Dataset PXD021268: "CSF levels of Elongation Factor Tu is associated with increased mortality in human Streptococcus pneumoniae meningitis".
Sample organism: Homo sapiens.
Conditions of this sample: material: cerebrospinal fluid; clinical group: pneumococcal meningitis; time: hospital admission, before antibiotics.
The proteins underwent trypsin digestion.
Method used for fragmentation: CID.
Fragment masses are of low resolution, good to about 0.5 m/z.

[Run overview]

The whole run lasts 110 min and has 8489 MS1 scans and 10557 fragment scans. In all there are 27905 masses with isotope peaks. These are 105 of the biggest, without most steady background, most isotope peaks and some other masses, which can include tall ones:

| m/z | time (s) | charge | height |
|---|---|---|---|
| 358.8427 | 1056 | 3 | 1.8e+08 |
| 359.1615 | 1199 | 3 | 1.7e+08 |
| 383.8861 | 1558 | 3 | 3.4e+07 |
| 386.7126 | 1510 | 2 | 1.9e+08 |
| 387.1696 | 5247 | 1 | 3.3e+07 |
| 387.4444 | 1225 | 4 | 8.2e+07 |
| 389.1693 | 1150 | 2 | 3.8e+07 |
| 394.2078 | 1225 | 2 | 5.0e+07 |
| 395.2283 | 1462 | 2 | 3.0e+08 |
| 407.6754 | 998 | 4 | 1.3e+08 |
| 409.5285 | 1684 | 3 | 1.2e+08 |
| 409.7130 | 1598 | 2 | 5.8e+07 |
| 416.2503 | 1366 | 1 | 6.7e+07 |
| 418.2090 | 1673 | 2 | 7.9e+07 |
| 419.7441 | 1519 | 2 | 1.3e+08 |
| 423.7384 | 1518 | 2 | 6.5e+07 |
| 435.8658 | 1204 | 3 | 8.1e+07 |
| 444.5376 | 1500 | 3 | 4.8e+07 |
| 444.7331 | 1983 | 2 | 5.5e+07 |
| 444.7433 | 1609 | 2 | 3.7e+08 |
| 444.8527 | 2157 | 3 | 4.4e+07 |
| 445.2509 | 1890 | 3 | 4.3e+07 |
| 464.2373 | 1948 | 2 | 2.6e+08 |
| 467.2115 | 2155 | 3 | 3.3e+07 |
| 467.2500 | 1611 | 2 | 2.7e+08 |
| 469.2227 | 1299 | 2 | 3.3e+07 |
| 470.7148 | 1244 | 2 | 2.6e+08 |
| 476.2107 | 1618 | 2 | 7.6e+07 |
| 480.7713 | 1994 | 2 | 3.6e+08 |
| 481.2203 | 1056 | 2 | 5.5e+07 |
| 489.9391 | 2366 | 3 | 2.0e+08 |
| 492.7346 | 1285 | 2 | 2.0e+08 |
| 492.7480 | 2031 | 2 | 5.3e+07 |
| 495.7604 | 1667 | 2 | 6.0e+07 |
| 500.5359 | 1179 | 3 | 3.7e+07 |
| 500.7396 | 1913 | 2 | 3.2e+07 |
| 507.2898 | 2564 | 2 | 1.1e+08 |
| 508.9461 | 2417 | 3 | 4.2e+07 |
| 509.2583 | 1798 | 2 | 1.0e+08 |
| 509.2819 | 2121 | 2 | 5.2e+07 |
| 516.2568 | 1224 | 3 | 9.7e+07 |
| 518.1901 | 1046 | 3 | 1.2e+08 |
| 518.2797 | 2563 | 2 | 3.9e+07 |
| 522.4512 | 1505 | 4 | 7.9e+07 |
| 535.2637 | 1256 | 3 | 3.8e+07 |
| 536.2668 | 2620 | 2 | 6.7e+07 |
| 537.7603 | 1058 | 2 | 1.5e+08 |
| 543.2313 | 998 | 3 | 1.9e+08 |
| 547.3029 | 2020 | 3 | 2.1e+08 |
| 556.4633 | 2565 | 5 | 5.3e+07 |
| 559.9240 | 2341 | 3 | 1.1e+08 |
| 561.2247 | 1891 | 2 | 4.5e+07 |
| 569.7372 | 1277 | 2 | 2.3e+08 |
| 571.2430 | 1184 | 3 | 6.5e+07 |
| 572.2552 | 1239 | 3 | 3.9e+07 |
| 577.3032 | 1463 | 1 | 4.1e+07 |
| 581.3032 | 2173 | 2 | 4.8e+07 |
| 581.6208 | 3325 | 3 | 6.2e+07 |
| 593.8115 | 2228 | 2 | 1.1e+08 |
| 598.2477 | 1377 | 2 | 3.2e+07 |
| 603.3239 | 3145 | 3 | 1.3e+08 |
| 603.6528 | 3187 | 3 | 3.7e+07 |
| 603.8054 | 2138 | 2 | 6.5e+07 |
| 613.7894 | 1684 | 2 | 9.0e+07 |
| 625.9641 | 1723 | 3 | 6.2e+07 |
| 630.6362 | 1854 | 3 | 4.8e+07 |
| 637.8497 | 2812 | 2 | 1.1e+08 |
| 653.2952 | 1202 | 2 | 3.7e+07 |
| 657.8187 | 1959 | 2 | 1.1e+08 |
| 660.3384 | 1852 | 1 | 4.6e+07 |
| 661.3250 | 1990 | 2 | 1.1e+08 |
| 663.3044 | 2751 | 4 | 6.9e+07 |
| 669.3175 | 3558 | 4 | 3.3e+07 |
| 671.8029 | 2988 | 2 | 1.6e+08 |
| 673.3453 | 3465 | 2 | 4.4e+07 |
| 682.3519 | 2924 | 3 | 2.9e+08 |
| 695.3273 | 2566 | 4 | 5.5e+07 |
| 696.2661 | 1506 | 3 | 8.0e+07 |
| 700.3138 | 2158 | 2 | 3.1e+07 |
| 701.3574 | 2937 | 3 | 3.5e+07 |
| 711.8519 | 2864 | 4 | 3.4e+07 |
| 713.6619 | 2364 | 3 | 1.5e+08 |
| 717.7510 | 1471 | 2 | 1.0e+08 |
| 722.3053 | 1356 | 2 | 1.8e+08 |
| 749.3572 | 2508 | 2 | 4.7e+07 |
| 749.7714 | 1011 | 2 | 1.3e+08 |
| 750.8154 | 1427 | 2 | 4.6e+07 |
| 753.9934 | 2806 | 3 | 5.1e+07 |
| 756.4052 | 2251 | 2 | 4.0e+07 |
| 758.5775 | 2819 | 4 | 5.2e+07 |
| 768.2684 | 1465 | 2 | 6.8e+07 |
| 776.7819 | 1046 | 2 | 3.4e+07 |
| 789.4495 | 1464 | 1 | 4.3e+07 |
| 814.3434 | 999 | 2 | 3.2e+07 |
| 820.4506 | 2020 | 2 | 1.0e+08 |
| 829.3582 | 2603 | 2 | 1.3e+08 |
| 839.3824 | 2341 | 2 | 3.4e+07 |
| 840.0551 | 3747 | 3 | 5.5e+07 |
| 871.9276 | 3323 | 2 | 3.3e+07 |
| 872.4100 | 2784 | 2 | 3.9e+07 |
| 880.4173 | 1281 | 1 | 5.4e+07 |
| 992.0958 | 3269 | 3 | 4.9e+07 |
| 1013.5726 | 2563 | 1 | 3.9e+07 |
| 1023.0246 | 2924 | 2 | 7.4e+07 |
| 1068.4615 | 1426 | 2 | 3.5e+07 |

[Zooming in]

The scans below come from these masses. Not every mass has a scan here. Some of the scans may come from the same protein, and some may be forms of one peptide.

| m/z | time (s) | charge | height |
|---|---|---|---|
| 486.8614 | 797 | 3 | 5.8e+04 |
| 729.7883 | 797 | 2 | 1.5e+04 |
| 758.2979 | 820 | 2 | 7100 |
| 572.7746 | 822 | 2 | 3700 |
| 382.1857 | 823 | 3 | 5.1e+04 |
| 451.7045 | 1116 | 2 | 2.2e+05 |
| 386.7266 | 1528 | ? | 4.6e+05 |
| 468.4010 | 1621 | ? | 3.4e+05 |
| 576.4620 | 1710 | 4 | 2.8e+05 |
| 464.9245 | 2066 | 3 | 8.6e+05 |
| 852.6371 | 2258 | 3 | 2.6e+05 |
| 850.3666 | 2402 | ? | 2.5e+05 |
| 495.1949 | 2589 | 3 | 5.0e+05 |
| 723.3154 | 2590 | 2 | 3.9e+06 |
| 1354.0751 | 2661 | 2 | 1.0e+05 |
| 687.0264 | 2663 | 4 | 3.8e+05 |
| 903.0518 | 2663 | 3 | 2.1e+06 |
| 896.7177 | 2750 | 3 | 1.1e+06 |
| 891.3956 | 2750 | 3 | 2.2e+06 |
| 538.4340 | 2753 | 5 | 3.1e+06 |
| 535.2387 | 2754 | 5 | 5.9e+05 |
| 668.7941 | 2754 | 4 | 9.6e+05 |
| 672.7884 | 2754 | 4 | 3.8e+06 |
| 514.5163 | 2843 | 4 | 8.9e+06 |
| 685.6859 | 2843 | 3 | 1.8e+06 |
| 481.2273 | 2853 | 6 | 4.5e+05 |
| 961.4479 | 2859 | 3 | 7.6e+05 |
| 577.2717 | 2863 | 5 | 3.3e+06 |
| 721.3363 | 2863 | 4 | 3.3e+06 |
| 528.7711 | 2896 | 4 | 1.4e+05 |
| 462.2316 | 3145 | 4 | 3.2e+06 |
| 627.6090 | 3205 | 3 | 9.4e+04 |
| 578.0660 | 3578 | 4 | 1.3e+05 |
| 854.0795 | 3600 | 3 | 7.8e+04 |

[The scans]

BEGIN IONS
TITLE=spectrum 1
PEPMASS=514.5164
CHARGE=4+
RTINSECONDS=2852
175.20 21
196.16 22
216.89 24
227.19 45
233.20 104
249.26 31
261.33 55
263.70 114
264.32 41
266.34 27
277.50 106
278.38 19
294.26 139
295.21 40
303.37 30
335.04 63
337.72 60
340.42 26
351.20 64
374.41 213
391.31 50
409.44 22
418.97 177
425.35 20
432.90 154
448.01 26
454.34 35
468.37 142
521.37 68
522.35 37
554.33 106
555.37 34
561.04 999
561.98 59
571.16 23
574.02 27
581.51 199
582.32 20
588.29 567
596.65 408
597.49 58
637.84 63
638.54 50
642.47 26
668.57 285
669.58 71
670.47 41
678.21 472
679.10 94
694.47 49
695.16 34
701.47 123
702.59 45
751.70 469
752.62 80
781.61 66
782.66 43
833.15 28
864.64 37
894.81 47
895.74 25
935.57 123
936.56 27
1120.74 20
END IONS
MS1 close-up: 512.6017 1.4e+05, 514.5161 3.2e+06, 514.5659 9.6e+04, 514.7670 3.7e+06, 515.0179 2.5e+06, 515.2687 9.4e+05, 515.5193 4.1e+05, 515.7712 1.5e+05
Fragment ions: 175.20 -> y1; 303.37 -> y2; 374.41 -> y3; 521.37 -> y4; 261.33 -> y4++; 668.57 -> y5; 781.61 -> y6; 448.01 -> y7++; 1120.74 -> y9; 561.04 -> y9++; 596.65 -> y10++; 678.21 -> y11++; 751.70 -> y12++; 588.29 -> y14+++; 294.26 -> b2; 391.31 -> b3; 554.33 -> b4; 701.47 -> b5; 864.64 -> b6; 432.90 -> b6++; 935.57 -> b7; 468.37 -> b7++; 581.51 -> b9++; 637.84 -> b10++; 694.47 -> b11++; 266.34 -> a2; 555.37 -> b4 13C; 669.58 -> y5 13C; 702.59 -> b5 13C; 782.66 -> y6 13C; 936.56 -> b7 13C
Candidates:
1. RHPYFYAPELLFFAKR [99%]
Source protein: Albumin (ALB, P02768)

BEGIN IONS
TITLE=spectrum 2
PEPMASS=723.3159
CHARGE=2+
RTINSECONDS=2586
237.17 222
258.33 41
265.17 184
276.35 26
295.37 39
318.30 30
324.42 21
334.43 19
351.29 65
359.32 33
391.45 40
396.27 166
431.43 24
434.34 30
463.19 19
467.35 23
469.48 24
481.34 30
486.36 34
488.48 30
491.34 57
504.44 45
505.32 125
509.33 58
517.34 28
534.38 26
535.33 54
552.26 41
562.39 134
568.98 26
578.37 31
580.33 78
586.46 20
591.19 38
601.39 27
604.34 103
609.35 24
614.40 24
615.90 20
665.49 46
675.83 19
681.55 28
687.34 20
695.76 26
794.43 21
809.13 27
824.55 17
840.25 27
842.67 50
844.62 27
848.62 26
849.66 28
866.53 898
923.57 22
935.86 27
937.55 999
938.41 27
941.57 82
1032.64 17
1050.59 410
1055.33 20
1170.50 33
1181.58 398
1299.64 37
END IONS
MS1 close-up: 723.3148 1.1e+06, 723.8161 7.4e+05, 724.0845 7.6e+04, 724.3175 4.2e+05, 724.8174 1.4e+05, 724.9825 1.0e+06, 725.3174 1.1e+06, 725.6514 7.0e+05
Fragment ions: 276.35 -> y2; 505.32 -> y4; 604.34 -> y5; 866.53 -> y7; 937.55 -> y8; 469.48 -> y8++; 1050.59 -> y9; 1181.58 -> y10; 265.17 -> b2; 396.27 -> b3; 509.33 -> b4; 580.33 -> b5; 941.57 -> b8; 1170.50 -> b10; 1299.64 -> b11; 258.33 -> y2-H2O; 586.46 -> y5-H2O; 1032.64 -> y9-H2O; 491.34 -> b4-H2O; 562.39 -> b5-H2O; 923.57 -> b8-H2O; 237.17 -> a2; 481.34 -> a4; 938.41 -> y8 13C
Candidates:
1. TYMLAFDVNDEK [99%]
Source protein: Alpha-1-acid glycoprotein 1 (ORM1, P02763)

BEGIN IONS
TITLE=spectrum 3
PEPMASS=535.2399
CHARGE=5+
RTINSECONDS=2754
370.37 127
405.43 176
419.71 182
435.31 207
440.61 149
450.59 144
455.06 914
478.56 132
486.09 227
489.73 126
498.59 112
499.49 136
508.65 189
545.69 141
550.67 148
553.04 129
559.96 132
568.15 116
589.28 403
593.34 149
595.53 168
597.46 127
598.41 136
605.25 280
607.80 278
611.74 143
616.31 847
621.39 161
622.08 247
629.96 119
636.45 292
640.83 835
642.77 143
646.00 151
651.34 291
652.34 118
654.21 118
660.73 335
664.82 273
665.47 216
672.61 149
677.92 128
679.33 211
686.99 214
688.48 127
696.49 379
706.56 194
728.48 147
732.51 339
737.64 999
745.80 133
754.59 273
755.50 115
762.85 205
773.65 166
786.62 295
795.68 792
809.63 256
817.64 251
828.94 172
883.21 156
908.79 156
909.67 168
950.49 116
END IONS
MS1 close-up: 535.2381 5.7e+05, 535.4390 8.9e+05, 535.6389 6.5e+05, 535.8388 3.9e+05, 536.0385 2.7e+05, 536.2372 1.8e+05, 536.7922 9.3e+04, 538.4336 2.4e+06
Fragment ions: 737.64 -> y12++; 817.64 -> y13++; 883.21 -> y14++; 589.28 -> y14+++; 660.73 -> y16+++; 405.43 -> b7++; 455.06 -> b8++
Candidates:
1. LVRPEVDVMC[Carbamidomethyl]TAFHDNEETFLK with a sodium ion in place of a proton (+21.982 Da); the site is not settled [90%]
Source protein: Albumin (ALB, P02768)

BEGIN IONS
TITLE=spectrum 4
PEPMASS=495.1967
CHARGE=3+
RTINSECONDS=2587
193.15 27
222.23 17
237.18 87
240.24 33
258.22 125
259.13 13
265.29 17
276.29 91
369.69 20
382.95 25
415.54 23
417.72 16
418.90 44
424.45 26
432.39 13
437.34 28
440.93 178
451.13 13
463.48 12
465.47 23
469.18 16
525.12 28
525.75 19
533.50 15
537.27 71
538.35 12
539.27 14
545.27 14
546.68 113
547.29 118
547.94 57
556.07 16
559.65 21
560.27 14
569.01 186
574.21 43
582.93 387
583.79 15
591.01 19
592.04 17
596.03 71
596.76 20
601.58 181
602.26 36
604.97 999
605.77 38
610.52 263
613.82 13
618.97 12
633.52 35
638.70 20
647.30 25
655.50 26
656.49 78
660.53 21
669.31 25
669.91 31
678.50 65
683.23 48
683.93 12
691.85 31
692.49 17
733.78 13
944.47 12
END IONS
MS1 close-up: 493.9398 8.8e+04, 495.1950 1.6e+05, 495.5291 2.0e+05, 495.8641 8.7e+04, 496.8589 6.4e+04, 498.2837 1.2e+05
Fragment ions: -
Candidates: no reliable match

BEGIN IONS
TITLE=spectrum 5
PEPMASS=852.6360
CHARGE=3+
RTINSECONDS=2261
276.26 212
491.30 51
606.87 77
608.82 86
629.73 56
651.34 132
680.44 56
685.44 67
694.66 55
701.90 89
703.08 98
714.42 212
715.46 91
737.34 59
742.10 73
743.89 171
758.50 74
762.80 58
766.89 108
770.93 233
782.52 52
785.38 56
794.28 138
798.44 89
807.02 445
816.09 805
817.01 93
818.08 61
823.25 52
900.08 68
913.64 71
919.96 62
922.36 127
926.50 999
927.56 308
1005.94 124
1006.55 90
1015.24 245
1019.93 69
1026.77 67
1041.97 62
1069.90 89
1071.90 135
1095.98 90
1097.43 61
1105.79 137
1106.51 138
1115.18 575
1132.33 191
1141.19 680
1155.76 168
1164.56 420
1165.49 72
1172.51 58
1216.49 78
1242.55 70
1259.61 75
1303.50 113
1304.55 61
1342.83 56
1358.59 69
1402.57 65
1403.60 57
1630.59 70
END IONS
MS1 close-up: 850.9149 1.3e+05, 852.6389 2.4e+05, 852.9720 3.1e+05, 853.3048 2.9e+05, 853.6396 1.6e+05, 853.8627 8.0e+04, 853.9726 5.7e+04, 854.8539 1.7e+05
Fragment ions: 276.26 -> y2; 714.42 -> y5; 926.50 -> y7; 900.08 -> y15++; 1015.24 -> y17++; 1115.18 -> y19++; 1164.56 -> y20++; 694.66 -> b12++; 1630.59 -> b15; 816.09 -> b15++; 1141.19 -> b20++; 1005.94 -> y17-H2O++; 1155.76 -> y20-H2O++; 685.44 -> b12-H2O++; 807.02 -> b15-H2O++; 1132.33 -> b20-H2O++; 715.46 -> y5 13C; 927.56 -> y7 13C
Candidates:
1. EVVSLTEAC[Carbamidomethyl]C[Carbamidomethyl]AEGADPDC[Carbamidomethyl]YDTR, carrying a calcium ion in place of two protons (+37.947 Da) at an undetermined site [40%]
2. anything else [60%]
Source protein: Vitamin D-binding protein (GC, P02774), if the peptide is right

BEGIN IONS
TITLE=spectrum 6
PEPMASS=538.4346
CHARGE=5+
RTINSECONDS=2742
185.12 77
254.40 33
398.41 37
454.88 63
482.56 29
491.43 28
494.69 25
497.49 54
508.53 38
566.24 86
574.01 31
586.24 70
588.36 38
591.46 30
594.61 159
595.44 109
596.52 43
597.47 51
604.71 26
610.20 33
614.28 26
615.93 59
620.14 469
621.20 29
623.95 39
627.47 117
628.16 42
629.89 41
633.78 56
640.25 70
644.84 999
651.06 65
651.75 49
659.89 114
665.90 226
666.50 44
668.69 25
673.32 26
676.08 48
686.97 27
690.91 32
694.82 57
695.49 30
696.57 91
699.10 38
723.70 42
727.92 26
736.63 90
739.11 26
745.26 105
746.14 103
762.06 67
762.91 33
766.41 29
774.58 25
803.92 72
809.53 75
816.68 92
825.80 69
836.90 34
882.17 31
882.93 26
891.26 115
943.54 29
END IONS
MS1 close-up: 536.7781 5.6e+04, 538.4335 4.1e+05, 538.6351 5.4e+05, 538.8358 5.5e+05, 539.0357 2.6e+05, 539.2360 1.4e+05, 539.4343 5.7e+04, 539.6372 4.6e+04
Relative to scan 3, this peptide measures about 15.97 Da heavier. Moved by the same mass, divided by the ion's charge: scan 3's y12++ to 745.26, y14++ to 891.26, y14+++ to 594.61, y16+++ to 665.90.
Fragment ions: 745.26 -> y12++; 891.26 -> y14++; 594.61 -> y14+++; 627.47 -> y15+++; 665.90 -> y16+++; 809.53 -> b7; 736.63 -> y12-H2O++; 816.68 -> y13-H2O++
Candidates:
1. LVRPEVDVMC[Carbamidomethyl]TAFHDNEETFLK + a calcium ion in place of two protons (+37.947 Da) (site open) [90%]
Source protein: Albumin (ALB, P02768)

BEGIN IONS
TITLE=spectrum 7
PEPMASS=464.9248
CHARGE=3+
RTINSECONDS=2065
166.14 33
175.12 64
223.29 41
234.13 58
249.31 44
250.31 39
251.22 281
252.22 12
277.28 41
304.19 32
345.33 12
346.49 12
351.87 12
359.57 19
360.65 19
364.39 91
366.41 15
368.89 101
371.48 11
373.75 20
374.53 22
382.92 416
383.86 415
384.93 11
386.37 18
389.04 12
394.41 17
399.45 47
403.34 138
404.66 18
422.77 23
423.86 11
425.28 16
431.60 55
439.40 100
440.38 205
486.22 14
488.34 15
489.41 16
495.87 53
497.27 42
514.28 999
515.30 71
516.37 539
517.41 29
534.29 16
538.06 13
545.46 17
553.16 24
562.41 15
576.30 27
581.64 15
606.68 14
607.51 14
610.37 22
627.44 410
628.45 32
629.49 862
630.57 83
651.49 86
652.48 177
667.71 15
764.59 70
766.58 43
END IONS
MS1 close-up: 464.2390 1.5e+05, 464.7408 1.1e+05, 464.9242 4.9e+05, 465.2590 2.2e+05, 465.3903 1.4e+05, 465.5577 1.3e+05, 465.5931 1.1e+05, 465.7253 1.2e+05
Fragment ions: 175.12 -> y1; 304.19 -> y2; 403.34 -> y3; 516.37 -> y4; 629.49 -> y5; 766.58 -> y6; 440.38 -> y7++; 399.45 -> b3; 514.28 -> b4; 627.44 -> b5; 764.59 -> b6; 382.92 -> b6++; 439.40 -> b7++; 495.87 -> b8++; 373.75 -> b6-H2O++; 515.30 -> b4 13C; 517.41 -> y4 13C; 628.45 -> b5 13C; 630.57 -> y5 13C
Candidates:
1. RIEDIHLLVER [99%]
Source protein: Autotaxin (ENPP2, Q13822)

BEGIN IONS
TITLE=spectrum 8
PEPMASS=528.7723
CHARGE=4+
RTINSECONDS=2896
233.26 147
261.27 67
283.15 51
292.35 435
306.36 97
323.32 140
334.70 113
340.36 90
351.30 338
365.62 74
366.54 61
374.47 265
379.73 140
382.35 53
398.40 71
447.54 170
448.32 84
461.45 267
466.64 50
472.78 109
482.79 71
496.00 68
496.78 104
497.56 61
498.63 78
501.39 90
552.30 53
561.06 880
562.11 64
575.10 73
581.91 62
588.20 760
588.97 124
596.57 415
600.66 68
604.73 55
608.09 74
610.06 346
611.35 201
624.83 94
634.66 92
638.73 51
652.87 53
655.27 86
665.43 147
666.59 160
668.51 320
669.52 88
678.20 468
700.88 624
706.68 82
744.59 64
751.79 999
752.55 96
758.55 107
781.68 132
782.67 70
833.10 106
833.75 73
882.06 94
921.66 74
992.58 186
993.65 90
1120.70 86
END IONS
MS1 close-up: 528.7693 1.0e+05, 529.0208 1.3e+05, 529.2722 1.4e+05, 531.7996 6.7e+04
Against scan 1, this peptide measures about 57.02 Da heavier. Recurring here: that scan's y5, y6, y9, y9++, y10++, y11++, y12++ and y14+++. Shifted by that mass, divided by the ion's charge: that scan's b2 to 351.30, b4 to 611.35, b5 to 758.55, b6 to 921.66, b6++ to 461.45.
Fragment ions: 374.47 -> y3; 261.27 -> y4++; 668.51 -> y5; 781.68 -> y6; 1120.70 -> y9; 561.06 -> y9++; 596.57 -> y10++; 678.20 -> y11++; 751.79 -> y12++; 501.39 -> y12+++; 833.10 -> y13++; 588.20 -> y14+++; 351.30 -> b2; 611.35 -> b4; 306.36 -> b4++; 758.55 -> b5; 379.73 -> b5++; 921.66 -> b6; 461.45 -> b6++; 992.58 -> b7; 496.78 -> b7++; 610.06 -> b9++; 666.59 -> b10++; 323.32 -> a2; 669.52 -> y5 13C; 782.67 -> y6 13C; 993.65 -> b7 13C
Candidates:
1. RH[Carbamidomethyl]PYFYAPELLFFAKR [65%]
2. [Carbamidomethyl]-RHPYFYAPELLFFAKR [25%]
Positional isomers that this scan does not fully resolve.
Source protein: Albumin (ALB, P02768)

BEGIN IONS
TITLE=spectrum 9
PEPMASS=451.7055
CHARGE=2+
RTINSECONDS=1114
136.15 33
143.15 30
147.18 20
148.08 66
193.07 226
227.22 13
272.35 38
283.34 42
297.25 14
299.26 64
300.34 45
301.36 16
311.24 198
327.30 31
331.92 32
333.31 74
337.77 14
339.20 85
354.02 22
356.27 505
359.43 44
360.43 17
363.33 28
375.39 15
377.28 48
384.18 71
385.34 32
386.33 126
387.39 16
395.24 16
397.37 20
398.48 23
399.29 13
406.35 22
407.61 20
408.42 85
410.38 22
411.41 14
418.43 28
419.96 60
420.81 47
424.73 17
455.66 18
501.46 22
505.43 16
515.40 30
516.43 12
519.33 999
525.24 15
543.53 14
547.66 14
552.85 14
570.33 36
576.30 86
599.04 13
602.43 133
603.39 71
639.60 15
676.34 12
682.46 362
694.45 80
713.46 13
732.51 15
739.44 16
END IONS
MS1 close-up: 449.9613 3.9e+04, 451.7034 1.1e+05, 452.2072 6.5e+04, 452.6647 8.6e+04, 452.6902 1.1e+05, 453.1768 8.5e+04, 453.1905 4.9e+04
Fragment ions: 147.18 -> y1; 333.31 -> y3; 519.33 -> y5; 682.46 -> y6; 384.18 -> b2; 570.33 -> b4; 193.07 -> a1; 356.27 -> a2; 136.15 -> imm Y
Candidates:
1. [Carbamidomethyl]-YYADSVK [35%]
2. anything else [65%]
Source protein: Immunoglobulin alpha-2 heavy chain (P0DOX2) (or a close relative), if the peptide is right

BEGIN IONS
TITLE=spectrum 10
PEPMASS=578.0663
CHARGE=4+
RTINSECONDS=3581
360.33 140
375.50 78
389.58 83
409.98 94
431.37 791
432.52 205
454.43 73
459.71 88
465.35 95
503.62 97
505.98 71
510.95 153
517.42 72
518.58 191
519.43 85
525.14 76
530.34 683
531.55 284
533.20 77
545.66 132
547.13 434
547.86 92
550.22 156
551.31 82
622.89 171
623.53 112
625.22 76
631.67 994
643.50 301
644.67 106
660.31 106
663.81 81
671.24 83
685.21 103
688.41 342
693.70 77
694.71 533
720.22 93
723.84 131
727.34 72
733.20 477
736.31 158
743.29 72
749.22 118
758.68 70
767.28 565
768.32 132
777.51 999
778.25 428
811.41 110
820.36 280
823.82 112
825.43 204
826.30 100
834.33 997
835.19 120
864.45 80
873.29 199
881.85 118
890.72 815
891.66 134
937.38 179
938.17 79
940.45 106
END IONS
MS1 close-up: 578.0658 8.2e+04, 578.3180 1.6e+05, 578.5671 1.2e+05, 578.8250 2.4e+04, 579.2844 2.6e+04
Fragment ions: -
Candidates: no confident match

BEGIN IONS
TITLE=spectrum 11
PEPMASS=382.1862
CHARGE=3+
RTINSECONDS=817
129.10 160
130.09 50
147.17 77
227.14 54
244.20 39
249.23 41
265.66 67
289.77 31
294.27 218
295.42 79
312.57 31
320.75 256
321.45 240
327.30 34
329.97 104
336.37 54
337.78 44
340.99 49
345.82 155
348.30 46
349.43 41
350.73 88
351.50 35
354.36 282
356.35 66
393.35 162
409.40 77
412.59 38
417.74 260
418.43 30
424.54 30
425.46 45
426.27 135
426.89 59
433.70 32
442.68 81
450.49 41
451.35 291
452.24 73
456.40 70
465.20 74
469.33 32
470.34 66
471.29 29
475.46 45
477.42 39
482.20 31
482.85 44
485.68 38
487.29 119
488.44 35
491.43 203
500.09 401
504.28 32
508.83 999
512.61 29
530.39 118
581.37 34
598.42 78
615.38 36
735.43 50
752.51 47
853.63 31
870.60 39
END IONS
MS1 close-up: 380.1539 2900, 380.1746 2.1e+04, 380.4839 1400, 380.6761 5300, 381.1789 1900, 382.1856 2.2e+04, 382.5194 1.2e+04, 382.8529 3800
Fragment ions: 147.17 -> y1; 294.27 -> y2; 393.35 -> y3; 530.39 -> y4; 329.97 -> y5++; 451.35 -> y7++; 508.83 -> y8++; 487.29 -> b4; 615.38 -> b5; 752.51 -> b6; 426.27 -> b7++; 500.09 -> b8++; 129.10 -> y1-H2O; 227.14 -> b2-NH3; 488.44 -> b4 13C
Candidates:
1. KDNEQHVFK [99%]
Source protein: Complement factor B (CFB, P00751)

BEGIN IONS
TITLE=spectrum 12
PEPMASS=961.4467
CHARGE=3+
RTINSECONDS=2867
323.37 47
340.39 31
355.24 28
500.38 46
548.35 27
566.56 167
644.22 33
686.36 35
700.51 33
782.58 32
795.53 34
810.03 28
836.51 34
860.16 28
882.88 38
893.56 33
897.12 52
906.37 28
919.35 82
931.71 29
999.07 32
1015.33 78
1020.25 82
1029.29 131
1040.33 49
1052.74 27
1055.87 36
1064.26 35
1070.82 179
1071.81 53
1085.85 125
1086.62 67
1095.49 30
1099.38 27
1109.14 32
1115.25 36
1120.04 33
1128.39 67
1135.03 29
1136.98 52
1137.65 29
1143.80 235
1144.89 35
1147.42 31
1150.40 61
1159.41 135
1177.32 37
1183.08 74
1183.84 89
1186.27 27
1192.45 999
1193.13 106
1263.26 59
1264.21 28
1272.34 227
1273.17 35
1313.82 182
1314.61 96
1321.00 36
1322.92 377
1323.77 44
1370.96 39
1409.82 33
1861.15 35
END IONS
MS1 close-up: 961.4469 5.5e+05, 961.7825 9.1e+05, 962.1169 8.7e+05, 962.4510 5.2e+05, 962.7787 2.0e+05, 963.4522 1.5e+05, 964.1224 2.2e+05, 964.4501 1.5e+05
Fragment ions: 566.56 -> y5; 1313.82 -> y12; 1370.96 -> y13; 1861.15 -> y17; 1015.33 -> y19++; 1143.80 -> y21++; 1192.45 -> y22++; 1272.34 -> y23++; 1322.92 -> y24++; 340.39 -> b3; 500.38 -> b4; 700.51 -> b12++; 1029.29 -> b19++; 1085.85 -> b20++; 1159.41 -> b21++; 355.24 -> y3-NH3; 548.35 -> y5-H2O; 1263.26 -> y23-H2O++; 1020.25 -> b19-H2O++
Candidates:
1. THTC[Carbamidomethyl]PPC[Carbamidomethyl]PAPELLGGPSVFLFPPKPK plus a calcium ion in place of two protons (+37.947 Da), site not determined [90%]
Source protein: Immunoglobulin gamma-1 heavy chain (P0DOX5) (or a close relative)

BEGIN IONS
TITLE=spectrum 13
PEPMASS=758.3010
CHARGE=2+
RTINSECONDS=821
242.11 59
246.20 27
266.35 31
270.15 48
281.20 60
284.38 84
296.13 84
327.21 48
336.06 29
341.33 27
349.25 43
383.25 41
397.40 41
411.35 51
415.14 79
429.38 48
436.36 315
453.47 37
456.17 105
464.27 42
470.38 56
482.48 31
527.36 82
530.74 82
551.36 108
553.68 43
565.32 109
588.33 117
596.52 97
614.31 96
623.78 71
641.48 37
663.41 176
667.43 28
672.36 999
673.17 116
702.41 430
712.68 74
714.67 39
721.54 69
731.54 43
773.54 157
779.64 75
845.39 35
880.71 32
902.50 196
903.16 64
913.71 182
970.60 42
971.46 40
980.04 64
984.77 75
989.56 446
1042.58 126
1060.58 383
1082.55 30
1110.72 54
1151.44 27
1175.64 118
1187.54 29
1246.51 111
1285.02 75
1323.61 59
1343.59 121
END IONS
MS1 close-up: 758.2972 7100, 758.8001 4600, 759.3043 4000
Fragment ions: 349.25 -> y3; 436.36 -> y4; 565.32 -> y5; 702.41 -> y6; 773.54 -> y7; 902.50 -> y8; 989.56 -> y9; 1060.58 -> y10; 530.74 -> y10++; 1175.64 -> y11; 588.33 -> y11++; 1246.51 -> y12; 1343.59 -> y13; 672.36 -> y13++; 270.15 -> b2; 341.33 -> b3; 456.17 -> b4; 527.36 -> b5; 614.31 -> b6; 1042.58 -> y10-H2O; 663.41 -> y13-H2O++; 1323.61 -> b13-H2O
Candidates:
1. [Carbamidomethyl]-DPADASEAHESSSR [65%]
2. D[Carbamidomethyl]PADASEAHESSSR [25%]
Positional isomers that this scan does not fully resolve.
Source protein: Secretogranin-1 (CHGB, P05060)

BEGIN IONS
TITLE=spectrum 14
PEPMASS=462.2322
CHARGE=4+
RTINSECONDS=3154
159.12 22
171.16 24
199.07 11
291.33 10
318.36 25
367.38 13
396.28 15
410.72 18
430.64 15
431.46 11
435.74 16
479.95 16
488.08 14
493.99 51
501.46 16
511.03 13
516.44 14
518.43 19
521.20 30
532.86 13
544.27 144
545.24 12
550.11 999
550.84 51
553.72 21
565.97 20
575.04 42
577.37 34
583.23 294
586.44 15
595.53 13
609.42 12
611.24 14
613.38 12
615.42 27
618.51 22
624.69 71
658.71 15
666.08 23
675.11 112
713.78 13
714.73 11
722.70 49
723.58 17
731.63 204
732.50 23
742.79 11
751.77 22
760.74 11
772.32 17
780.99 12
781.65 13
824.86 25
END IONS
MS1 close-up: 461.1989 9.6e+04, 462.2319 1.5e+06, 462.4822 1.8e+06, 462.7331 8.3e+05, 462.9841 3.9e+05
Fragment ions: -
Candidates: unidentified

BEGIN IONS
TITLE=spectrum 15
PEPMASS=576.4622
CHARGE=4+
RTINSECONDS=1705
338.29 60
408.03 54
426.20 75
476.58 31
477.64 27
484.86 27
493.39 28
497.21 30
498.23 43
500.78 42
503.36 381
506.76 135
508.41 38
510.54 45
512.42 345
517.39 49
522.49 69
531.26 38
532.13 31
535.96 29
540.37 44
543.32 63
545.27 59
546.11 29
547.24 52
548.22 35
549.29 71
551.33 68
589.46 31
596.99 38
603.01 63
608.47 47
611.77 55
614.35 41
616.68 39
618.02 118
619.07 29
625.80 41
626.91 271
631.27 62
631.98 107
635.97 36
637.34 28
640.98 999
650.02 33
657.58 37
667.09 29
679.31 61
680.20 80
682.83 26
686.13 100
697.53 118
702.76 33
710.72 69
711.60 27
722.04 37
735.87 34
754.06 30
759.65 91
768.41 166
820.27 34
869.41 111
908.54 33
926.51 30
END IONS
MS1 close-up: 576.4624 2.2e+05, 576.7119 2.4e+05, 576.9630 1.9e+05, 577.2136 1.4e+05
Fragment ions: -
Candidates: not identified

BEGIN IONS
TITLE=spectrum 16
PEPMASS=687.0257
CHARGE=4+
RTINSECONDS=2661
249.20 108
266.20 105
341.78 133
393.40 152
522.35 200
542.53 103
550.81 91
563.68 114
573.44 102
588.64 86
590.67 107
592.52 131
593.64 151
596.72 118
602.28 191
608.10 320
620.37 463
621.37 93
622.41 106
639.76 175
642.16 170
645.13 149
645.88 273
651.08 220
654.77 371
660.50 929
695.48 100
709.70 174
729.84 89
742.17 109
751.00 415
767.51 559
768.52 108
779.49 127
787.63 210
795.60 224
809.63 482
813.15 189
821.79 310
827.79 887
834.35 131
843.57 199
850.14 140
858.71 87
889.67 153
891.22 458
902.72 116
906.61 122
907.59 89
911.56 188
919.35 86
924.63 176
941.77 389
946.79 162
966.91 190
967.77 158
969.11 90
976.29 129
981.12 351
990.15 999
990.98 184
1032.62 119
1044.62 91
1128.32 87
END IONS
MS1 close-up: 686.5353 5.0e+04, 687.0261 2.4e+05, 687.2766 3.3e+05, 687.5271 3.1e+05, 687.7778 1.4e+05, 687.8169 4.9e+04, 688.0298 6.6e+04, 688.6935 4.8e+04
Fragment ions: -
Candidates: not identified

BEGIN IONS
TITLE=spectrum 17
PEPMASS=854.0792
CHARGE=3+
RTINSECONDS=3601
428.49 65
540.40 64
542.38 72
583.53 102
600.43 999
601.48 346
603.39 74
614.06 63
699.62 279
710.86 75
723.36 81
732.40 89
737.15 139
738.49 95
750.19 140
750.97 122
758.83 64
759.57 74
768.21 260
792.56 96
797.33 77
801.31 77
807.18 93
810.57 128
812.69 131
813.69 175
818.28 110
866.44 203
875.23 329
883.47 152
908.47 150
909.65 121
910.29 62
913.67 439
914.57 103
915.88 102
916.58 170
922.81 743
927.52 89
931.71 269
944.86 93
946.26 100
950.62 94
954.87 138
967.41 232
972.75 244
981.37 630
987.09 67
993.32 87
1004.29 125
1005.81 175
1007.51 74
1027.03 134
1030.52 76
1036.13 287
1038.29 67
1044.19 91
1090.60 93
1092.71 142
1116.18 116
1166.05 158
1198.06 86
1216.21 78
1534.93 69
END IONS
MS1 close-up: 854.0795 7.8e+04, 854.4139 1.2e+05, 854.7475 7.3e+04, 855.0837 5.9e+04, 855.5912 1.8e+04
Fragment ions: 699.62 -> y7; 812.69 -> y8; 913.67 -> y9; 603.39 -> b10++; 1534.93 -> b13; 768.21 -> b13++; 875.23 -> b15++; 931.71 -> b16++; 428.49 -> y4-H2O; 922.81 -> b16-H2O++; 600.43 -> b5 or y6; 981.37 -> y18++ or b17++; 914.57 -> y9 13C
Candidates:
1. TEFLSNYLTNVDDITLVPGTLGR with a sodium ion in place of a proton (+21.982 Da); the site is not settled [40%]
2. anything else [60%]
Source protein: Autotaxin (ENPP2, Q13822), if the peptide is right

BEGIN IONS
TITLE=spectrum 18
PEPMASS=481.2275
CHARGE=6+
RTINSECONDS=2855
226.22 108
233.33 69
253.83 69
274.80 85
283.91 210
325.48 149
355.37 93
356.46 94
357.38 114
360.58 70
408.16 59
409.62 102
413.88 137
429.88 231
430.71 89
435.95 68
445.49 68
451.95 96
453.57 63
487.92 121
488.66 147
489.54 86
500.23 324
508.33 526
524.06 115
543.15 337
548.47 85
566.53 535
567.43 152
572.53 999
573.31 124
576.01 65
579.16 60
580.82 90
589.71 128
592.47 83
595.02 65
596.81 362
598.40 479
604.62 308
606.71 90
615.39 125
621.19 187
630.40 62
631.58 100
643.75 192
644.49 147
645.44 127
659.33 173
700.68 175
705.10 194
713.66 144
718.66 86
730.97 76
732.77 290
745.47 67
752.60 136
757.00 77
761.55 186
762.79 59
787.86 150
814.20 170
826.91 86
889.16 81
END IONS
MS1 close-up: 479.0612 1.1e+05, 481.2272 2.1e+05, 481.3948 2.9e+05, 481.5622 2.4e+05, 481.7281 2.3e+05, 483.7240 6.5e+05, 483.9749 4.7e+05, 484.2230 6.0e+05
Fragment ions: 566.53 -> y5; 283.91 -> y5++; 713.66 -> y6; 357.38 -> y6++; 500.23 -> b4; 814.20 -> b15++; 548.47 -> y5-H2O; 567.43 -> y5 13C
Candidates:
1. THTC[Carbamidomethyl]PPC[Carbamidomethyl]PAPELLGGPSVFLFPPKPK plus a calcium ion in place of two protons (+37.947 Da), site not determined [90%]
Source protein: Immunoglobulin gamma-1 heavy chain (P0DOX5) (or a close relative)

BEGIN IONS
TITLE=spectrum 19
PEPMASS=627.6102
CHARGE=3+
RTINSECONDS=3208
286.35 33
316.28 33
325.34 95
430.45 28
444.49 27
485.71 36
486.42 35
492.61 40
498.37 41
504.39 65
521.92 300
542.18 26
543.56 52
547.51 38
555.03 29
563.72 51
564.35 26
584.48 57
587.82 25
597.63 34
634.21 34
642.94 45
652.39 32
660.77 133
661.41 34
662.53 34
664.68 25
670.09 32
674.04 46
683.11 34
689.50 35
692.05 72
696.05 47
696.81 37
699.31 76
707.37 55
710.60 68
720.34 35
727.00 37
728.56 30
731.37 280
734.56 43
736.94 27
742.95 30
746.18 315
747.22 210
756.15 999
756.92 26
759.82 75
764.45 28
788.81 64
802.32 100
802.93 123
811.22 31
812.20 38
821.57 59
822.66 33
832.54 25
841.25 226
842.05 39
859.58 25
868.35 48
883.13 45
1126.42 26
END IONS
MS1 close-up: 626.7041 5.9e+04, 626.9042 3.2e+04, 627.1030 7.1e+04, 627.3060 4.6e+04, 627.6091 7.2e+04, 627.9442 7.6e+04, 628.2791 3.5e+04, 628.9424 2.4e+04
Fragment ions: 642.94 -> y10++; 707.37 -> y11++; 756.15 -> y12++; 841.25 -> y14++; 660.77 -> b11-H2O++; 746.18 -> b13-H2O++; 802.32 -> b14-H2O++
Candidates:
1. EAGIPEFYDYDVALIK + a calcium ion in place of two protons (+37.947 Da) (site open) [90%]
Source protein: Complement factor B (CFB, P00751)

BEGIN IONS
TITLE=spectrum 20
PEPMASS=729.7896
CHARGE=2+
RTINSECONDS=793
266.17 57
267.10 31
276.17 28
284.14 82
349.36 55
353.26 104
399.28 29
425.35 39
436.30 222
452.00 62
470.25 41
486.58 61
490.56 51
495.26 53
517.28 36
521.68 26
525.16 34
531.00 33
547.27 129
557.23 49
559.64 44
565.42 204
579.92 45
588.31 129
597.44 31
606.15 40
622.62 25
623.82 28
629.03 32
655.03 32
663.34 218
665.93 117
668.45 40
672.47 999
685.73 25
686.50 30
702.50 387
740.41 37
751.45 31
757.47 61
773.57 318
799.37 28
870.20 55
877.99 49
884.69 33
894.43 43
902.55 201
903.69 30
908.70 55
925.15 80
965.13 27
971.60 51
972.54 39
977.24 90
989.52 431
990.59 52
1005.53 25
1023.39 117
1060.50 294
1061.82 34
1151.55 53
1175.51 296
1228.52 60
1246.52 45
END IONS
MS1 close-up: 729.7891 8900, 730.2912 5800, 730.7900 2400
Fragment ions: 349.36 -> y3; 436.30 -> y4; 565.42 -> y5; 702.50 -> y6; 773.57 -> y7; 902.55 -> y8; 989.52 -> y9; 1060.50 -> y10; 531.00 -> y10++; 1175.51 -> y11; 588.31 -> y11++; 1246.52 -> y12; 672.47 -> y13++; 284.14 -> b3; 399.28 -> b4; 470.25 -> b5; 557.23 -> b6; 686.50 -> b7; 757.47 -> b8; 894.43 -> b9; 1023.39 -> b10; 547.27 -> y5-H2O; 971.60 -> y9-H2O; 663.34 -> y13-H2O++; 266.17 -> b3-H2O; 668.45 -> b7-H2O; 1005.53 -> b10-H2O; 903.69 -> y8 13C; 990.59 -> y9 13C
Candidates:
1. DPADASEAHESSSR [99%]
Source protein: Secretogranin-1 (CHGB, P05060)

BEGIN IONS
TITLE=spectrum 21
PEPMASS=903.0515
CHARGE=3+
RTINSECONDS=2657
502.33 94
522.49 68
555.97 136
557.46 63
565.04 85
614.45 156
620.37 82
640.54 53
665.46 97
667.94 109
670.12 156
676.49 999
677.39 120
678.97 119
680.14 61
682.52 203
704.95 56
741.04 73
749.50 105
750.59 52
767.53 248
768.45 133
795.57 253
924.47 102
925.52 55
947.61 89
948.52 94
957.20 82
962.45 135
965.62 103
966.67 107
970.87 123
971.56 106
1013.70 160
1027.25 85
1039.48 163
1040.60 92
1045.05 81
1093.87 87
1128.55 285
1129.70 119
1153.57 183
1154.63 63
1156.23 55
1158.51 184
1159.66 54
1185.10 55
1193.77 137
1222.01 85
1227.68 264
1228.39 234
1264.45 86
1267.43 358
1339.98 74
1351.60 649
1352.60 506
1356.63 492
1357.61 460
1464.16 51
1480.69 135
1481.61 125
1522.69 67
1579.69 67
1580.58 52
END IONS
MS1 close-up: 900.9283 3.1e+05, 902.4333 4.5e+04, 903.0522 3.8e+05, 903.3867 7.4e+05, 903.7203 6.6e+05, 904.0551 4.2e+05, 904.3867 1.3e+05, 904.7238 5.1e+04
Fragment ions: 522.49 -> y4; 795.57 -> y6; 924.47 -> y7; 1039.48 -> y8; 1153.57 -> y9; 1351.60 -> y11; 676.49 -> y11++; 1480.69 -> y12; 741.04 -> y12++; 1579.69 -> y13; 970.87 -> y16++; 1222.01 -> y20++; 620.37 -> b5; 767.53 -> b6; 965.62 -> b8; 1128.55 -> b9; 565.04 -> b9++; 1227.68 -> b10; 614.45 -> b10++; 1356.63 -> b11; 678.97 -> b11++; 957.20 -> b16++; 1013.70 -> b17++; 1093.87 -> b18++; 1193.77 -> b20++; 1267.43 -> b21++; 768.45 -> b6 13C; 925.52 -> y7 13C; 1040.60 -> y8 13C; 1129.70 -> b9 13C; 1154.63 -> y9 13C; 1352.60 -> y11 13C; 1357.61 -> b11 13C; 1481.61 -> y12 13C; 1580.58 -> y13 13C
Candidates:
1. HQPQEFPTYVEPTNDEIC[Carbamidomethyl]EAFR [99%]
Source protein: Vitamin D-binding protein (GC, P02774)

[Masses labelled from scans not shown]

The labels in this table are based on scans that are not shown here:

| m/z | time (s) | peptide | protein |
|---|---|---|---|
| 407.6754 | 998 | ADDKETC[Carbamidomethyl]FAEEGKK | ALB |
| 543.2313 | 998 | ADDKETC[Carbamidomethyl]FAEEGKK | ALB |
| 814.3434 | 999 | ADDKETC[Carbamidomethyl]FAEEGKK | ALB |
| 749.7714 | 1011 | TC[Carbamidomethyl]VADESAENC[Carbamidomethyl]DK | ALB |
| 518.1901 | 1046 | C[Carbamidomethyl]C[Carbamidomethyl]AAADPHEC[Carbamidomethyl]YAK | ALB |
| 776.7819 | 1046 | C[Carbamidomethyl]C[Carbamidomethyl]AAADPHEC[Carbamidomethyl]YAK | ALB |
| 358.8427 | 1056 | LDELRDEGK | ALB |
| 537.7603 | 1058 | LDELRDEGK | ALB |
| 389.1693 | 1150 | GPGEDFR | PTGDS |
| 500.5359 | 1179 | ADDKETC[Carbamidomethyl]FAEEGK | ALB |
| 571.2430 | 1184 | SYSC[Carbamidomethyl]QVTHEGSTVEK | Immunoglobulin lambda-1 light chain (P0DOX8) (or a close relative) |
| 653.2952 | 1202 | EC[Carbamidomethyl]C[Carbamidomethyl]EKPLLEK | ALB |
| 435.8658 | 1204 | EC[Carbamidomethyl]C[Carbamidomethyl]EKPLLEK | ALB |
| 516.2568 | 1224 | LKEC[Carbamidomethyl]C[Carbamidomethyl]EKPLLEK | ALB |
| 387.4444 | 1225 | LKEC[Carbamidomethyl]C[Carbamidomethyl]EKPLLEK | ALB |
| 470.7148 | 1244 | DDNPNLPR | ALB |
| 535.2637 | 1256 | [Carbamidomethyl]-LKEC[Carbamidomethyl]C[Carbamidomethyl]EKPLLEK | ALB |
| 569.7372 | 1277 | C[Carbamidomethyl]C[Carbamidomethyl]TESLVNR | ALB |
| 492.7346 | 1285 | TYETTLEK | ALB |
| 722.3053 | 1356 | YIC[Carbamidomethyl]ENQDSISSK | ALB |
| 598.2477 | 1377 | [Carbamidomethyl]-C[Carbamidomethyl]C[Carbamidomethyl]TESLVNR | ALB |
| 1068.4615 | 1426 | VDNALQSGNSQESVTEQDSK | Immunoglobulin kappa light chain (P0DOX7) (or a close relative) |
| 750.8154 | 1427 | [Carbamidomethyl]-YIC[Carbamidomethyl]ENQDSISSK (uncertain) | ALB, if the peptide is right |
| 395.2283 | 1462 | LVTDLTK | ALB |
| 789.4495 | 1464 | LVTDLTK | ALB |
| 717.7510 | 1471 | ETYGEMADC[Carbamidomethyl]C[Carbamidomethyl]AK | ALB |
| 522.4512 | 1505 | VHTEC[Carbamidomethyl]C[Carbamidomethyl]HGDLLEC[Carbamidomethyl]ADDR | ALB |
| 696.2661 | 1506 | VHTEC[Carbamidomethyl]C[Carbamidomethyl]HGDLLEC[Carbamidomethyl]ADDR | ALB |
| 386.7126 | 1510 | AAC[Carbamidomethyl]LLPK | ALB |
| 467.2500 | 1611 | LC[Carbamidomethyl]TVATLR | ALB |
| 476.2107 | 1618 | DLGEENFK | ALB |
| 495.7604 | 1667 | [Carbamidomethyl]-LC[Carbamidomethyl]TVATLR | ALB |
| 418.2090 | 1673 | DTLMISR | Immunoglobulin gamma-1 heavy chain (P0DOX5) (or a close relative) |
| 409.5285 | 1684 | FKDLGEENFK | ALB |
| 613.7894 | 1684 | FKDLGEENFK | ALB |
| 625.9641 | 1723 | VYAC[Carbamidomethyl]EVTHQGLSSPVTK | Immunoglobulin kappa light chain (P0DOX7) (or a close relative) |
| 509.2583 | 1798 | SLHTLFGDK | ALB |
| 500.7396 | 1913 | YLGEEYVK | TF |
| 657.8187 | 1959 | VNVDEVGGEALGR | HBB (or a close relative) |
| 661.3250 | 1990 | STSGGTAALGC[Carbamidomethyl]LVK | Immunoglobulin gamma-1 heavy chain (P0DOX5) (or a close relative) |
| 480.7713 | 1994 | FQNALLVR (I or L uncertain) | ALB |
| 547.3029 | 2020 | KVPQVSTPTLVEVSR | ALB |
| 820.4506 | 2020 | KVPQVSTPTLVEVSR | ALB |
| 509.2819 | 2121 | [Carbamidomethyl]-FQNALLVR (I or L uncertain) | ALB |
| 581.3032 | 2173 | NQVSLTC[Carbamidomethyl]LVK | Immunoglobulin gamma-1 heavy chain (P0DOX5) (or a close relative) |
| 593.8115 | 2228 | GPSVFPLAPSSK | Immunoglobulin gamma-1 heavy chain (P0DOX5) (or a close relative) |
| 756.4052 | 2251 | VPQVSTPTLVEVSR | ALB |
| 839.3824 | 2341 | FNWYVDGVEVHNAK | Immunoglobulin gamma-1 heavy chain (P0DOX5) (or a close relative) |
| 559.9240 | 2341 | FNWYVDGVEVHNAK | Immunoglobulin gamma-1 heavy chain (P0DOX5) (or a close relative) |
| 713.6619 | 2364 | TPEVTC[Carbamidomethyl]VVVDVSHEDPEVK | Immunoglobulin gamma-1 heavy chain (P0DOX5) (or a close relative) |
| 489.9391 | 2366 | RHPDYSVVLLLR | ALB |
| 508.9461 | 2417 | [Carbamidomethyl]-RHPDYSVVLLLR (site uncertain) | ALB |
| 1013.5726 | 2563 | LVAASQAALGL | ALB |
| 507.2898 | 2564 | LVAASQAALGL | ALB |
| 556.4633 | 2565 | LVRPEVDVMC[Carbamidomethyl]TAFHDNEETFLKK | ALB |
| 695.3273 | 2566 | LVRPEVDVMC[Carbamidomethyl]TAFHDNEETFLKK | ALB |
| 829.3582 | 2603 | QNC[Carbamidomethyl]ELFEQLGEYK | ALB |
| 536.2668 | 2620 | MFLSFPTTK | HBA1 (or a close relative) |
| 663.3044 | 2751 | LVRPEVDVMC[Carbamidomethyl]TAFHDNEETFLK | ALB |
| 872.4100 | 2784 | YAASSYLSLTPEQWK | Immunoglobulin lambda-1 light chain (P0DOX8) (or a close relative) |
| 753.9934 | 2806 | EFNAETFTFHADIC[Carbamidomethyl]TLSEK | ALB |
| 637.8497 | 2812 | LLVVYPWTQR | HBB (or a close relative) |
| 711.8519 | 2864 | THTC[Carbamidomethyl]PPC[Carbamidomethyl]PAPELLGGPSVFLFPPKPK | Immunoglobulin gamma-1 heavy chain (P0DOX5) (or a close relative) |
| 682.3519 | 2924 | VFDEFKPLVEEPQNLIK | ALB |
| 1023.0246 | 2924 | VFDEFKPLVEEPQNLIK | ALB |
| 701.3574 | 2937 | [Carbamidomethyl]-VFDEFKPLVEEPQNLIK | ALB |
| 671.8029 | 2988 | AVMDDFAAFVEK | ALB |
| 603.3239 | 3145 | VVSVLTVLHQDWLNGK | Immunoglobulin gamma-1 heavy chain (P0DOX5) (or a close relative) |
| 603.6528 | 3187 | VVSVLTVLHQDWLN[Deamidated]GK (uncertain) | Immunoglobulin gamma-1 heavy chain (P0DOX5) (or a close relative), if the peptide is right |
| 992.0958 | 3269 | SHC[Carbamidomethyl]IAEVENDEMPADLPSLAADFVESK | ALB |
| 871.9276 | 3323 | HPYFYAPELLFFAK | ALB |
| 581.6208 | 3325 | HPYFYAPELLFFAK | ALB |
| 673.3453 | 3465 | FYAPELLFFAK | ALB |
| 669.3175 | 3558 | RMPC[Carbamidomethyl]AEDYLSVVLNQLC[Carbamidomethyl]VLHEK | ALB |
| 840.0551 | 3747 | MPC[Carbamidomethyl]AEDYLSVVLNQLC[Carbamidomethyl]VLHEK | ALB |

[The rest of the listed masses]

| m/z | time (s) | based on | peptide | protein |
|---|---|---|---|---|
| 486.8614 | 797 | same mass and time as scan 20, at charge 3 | DPADASEAHESSSR | CHGB |
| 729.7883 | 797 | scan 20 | DPADASEAHESSSR | CHGB |
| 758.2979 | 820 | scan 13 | [Carbamidomethyl]-DPADASEAHESSSR (site uncertain) | CHGB |
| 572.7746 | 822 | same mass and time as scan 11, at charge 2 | KDNEQHVFK | CFB |
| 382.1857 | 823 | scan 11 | KDNEQHVFK | CFB |
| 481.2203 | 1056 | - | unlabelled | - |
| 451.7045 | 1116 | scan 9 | [Carbamidomethyl]-YYADSVK (only a guess) | Immunoglobulin alpha-2 heavy chain (P0DOX2) (or a close relative), if the peptide is right |
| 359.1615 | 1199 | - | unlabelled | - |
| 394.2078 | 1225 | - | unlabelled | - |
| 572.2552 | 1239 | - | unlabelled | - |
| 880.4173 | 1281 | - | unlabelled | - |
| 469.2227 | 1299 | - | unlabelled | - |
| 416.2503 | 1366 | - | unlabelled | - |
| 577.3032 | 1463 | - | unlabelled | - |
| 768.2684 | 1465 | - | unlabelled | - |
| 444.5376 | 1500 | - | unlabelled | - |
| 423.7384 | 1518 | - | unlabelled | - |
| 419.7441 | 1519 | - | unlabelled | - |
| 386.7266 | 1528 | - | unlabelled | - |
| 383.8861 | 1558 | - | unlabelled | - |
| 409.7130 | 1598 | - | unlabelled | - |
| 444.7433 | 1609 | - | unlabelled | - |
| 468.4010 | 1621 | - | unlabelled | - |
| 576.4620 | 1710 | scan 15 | unlabelled | - |
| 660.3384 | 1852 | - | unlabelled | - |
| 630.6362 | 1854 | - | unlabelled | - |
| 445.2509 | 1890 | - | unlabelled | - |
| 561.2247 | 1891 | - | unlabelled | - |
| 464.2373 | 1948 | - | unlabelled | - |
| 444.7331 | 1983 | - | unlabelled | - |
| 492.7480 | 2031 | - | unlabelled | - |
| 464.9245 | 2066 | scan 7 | RIEDIHLLVER | ENPP2 |
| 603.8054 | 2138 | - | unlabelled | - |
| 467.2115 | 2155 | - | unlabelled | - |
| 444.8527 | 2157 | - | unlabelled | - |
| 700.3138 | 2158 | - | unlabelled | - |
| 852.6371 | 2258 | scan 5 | EVVSLTEAC[Carbamidomethyl]C[Carbamidomethyl]AEGADPDC[Carbamidomethyl]YDTR plus a calcium ion in place of two protons (+37.947 Da), site not determined (only a guess) | GC, if the peptide is right |
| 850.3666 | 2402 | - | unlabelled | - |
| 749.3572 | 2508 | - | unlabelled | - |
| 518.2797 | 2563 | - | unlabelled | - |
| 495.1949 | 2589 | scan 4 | unlabelled | - |
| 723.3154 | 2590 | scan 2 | TYMLAFDVNDEK | ORM1 |
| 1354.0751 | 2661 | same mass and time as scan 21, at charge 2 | HQPQEFPTYVEPTNDEIC[Carbamidomethyl]EAFR | GC |
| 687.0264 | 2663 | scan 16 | unlabelled | - |
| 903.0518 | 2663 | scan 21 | HQPQEFPTYVEPTNDEIC[Carbamidomethyl]EAFR | GC |
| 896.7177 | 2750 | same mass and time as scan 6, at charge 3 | LVRPEVDVMC[Carbamidomethyl]TAFHDNEETFLK with a calcium ion in place of two protons (+37.947 Da); the site is not settled | ALB |
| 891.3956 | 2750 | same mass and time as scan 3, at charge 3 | LVRPEVDVMC[Carbamidomethyl]TAFHDNEETFLK, carrying a sodium ion in place of a proton (+21.982 Da) at an undetermined site | ALB |
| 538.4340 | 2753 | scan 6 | LVRPEVDVMC[Carbamidomethyl]TAFHDNEETFLK plus a calcium ion in place of two protons (+37.947 Da), site not determined | ALB |
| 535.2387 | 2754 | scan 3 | LVRPEVDVMC[Carbamidomethyl]TAFHDNEETFLK with a sodium ion in place of a proton (+21.982 Da); the site is not settled | ALB |
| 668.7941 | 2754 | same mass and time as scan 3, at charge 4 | LVRPEVDVMC[Carbamidomethyl]TAFHDNEETFLK plus a sodium ion in place of a proton (+21.982 Da), site not determined | ALB |
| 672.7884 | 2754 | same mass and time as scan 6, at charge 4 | LVRPEVDVMC[Carbamidomethyl]TAFHDNEETFLK and a calcium ion in place of two protons (+37.947 Da), position not fixed by the fragments | ALB |
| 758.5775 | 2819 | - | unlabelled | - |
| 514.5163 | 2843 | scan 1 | RHPYFYAPELLFFAKR | ALB |
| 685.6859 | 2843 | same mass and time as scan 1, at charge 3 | RHPYFYAPELLFFAKR | ALB |
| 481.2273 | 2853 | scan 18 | THTC[Carbamidomethyl]PPC[Carbamidomethyl]PAPELLGGPSVFLFPPKPK and a calcium ion in place of two protons (+37.947 Da), position not fixed by the fragments | Immunoglobulin gamma-1 heavy chain (P0DOX5) (or a close relative) |
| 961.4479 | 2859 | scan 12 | THTC[Carbamidomethyl]PPC[Carbamidomethyl]PAPELLGGPSVFLFPPKPK with a calcium ion in place of two protons (+37.947 Da); the site is not settled | Immunoglobulin gamma-1 heavy chain (P0DOX5) (or a close relative) |
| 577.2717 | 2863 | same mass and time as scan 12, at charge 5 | THTC[Carbamidomethyl]PPC[Carbamidomethyl]PAPELLGGPSVFLFPPKPK with a calcium ion in place of two protons (+37.947 Da) (unlocalised) | Immunoglobulin gamma-1 heavy chain (P0DOX5) (or a close relative) |
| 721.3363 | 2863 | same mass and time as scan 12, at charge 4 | THTC[Carbamidomethyl]PPC[Carbamidomethyl]PAPELLGGPSVFLFPPKPK with a calcium ion in place of two protons (+37.947 Da) (unlocalised) | Immunoglobulin gamma-1 heavy chain (P0DOX5) (or a close relative) |
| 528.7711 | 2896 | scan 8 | RH[Carbamidomethyl]PYFYAPELLFFAKR (site uncertain) | ALB |
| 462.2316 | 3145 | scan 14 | unlabelled | - |
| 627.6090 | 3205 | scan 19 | EAGIPEFYDYDVALIK + a calcium ion in place of two protons (+37.947 Da) (site open) | CFB |
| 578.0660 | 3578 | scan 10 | unlabelled | - |
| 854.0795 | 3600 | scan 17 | TEFLSNYLTNVDDITLVPGTLGR and a sodium ion in place of a proton (+21.982 Da), position not fixed by the fragments (only a guess) | ENPP2, if the peptide is right |
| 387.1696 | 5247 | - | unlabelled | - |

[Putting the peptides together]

- Scans 1, 3, 6 and 8: 2 peptides of Albumin (ALB, P02768). These scans cover residues 139-160 and 169-184 of its 609 residues.
- Scans 11 and 19: 2 peptides of Complement factor B (CFB, P00751). These scans cover residues 446-454 and 566-581 of its 764 residues.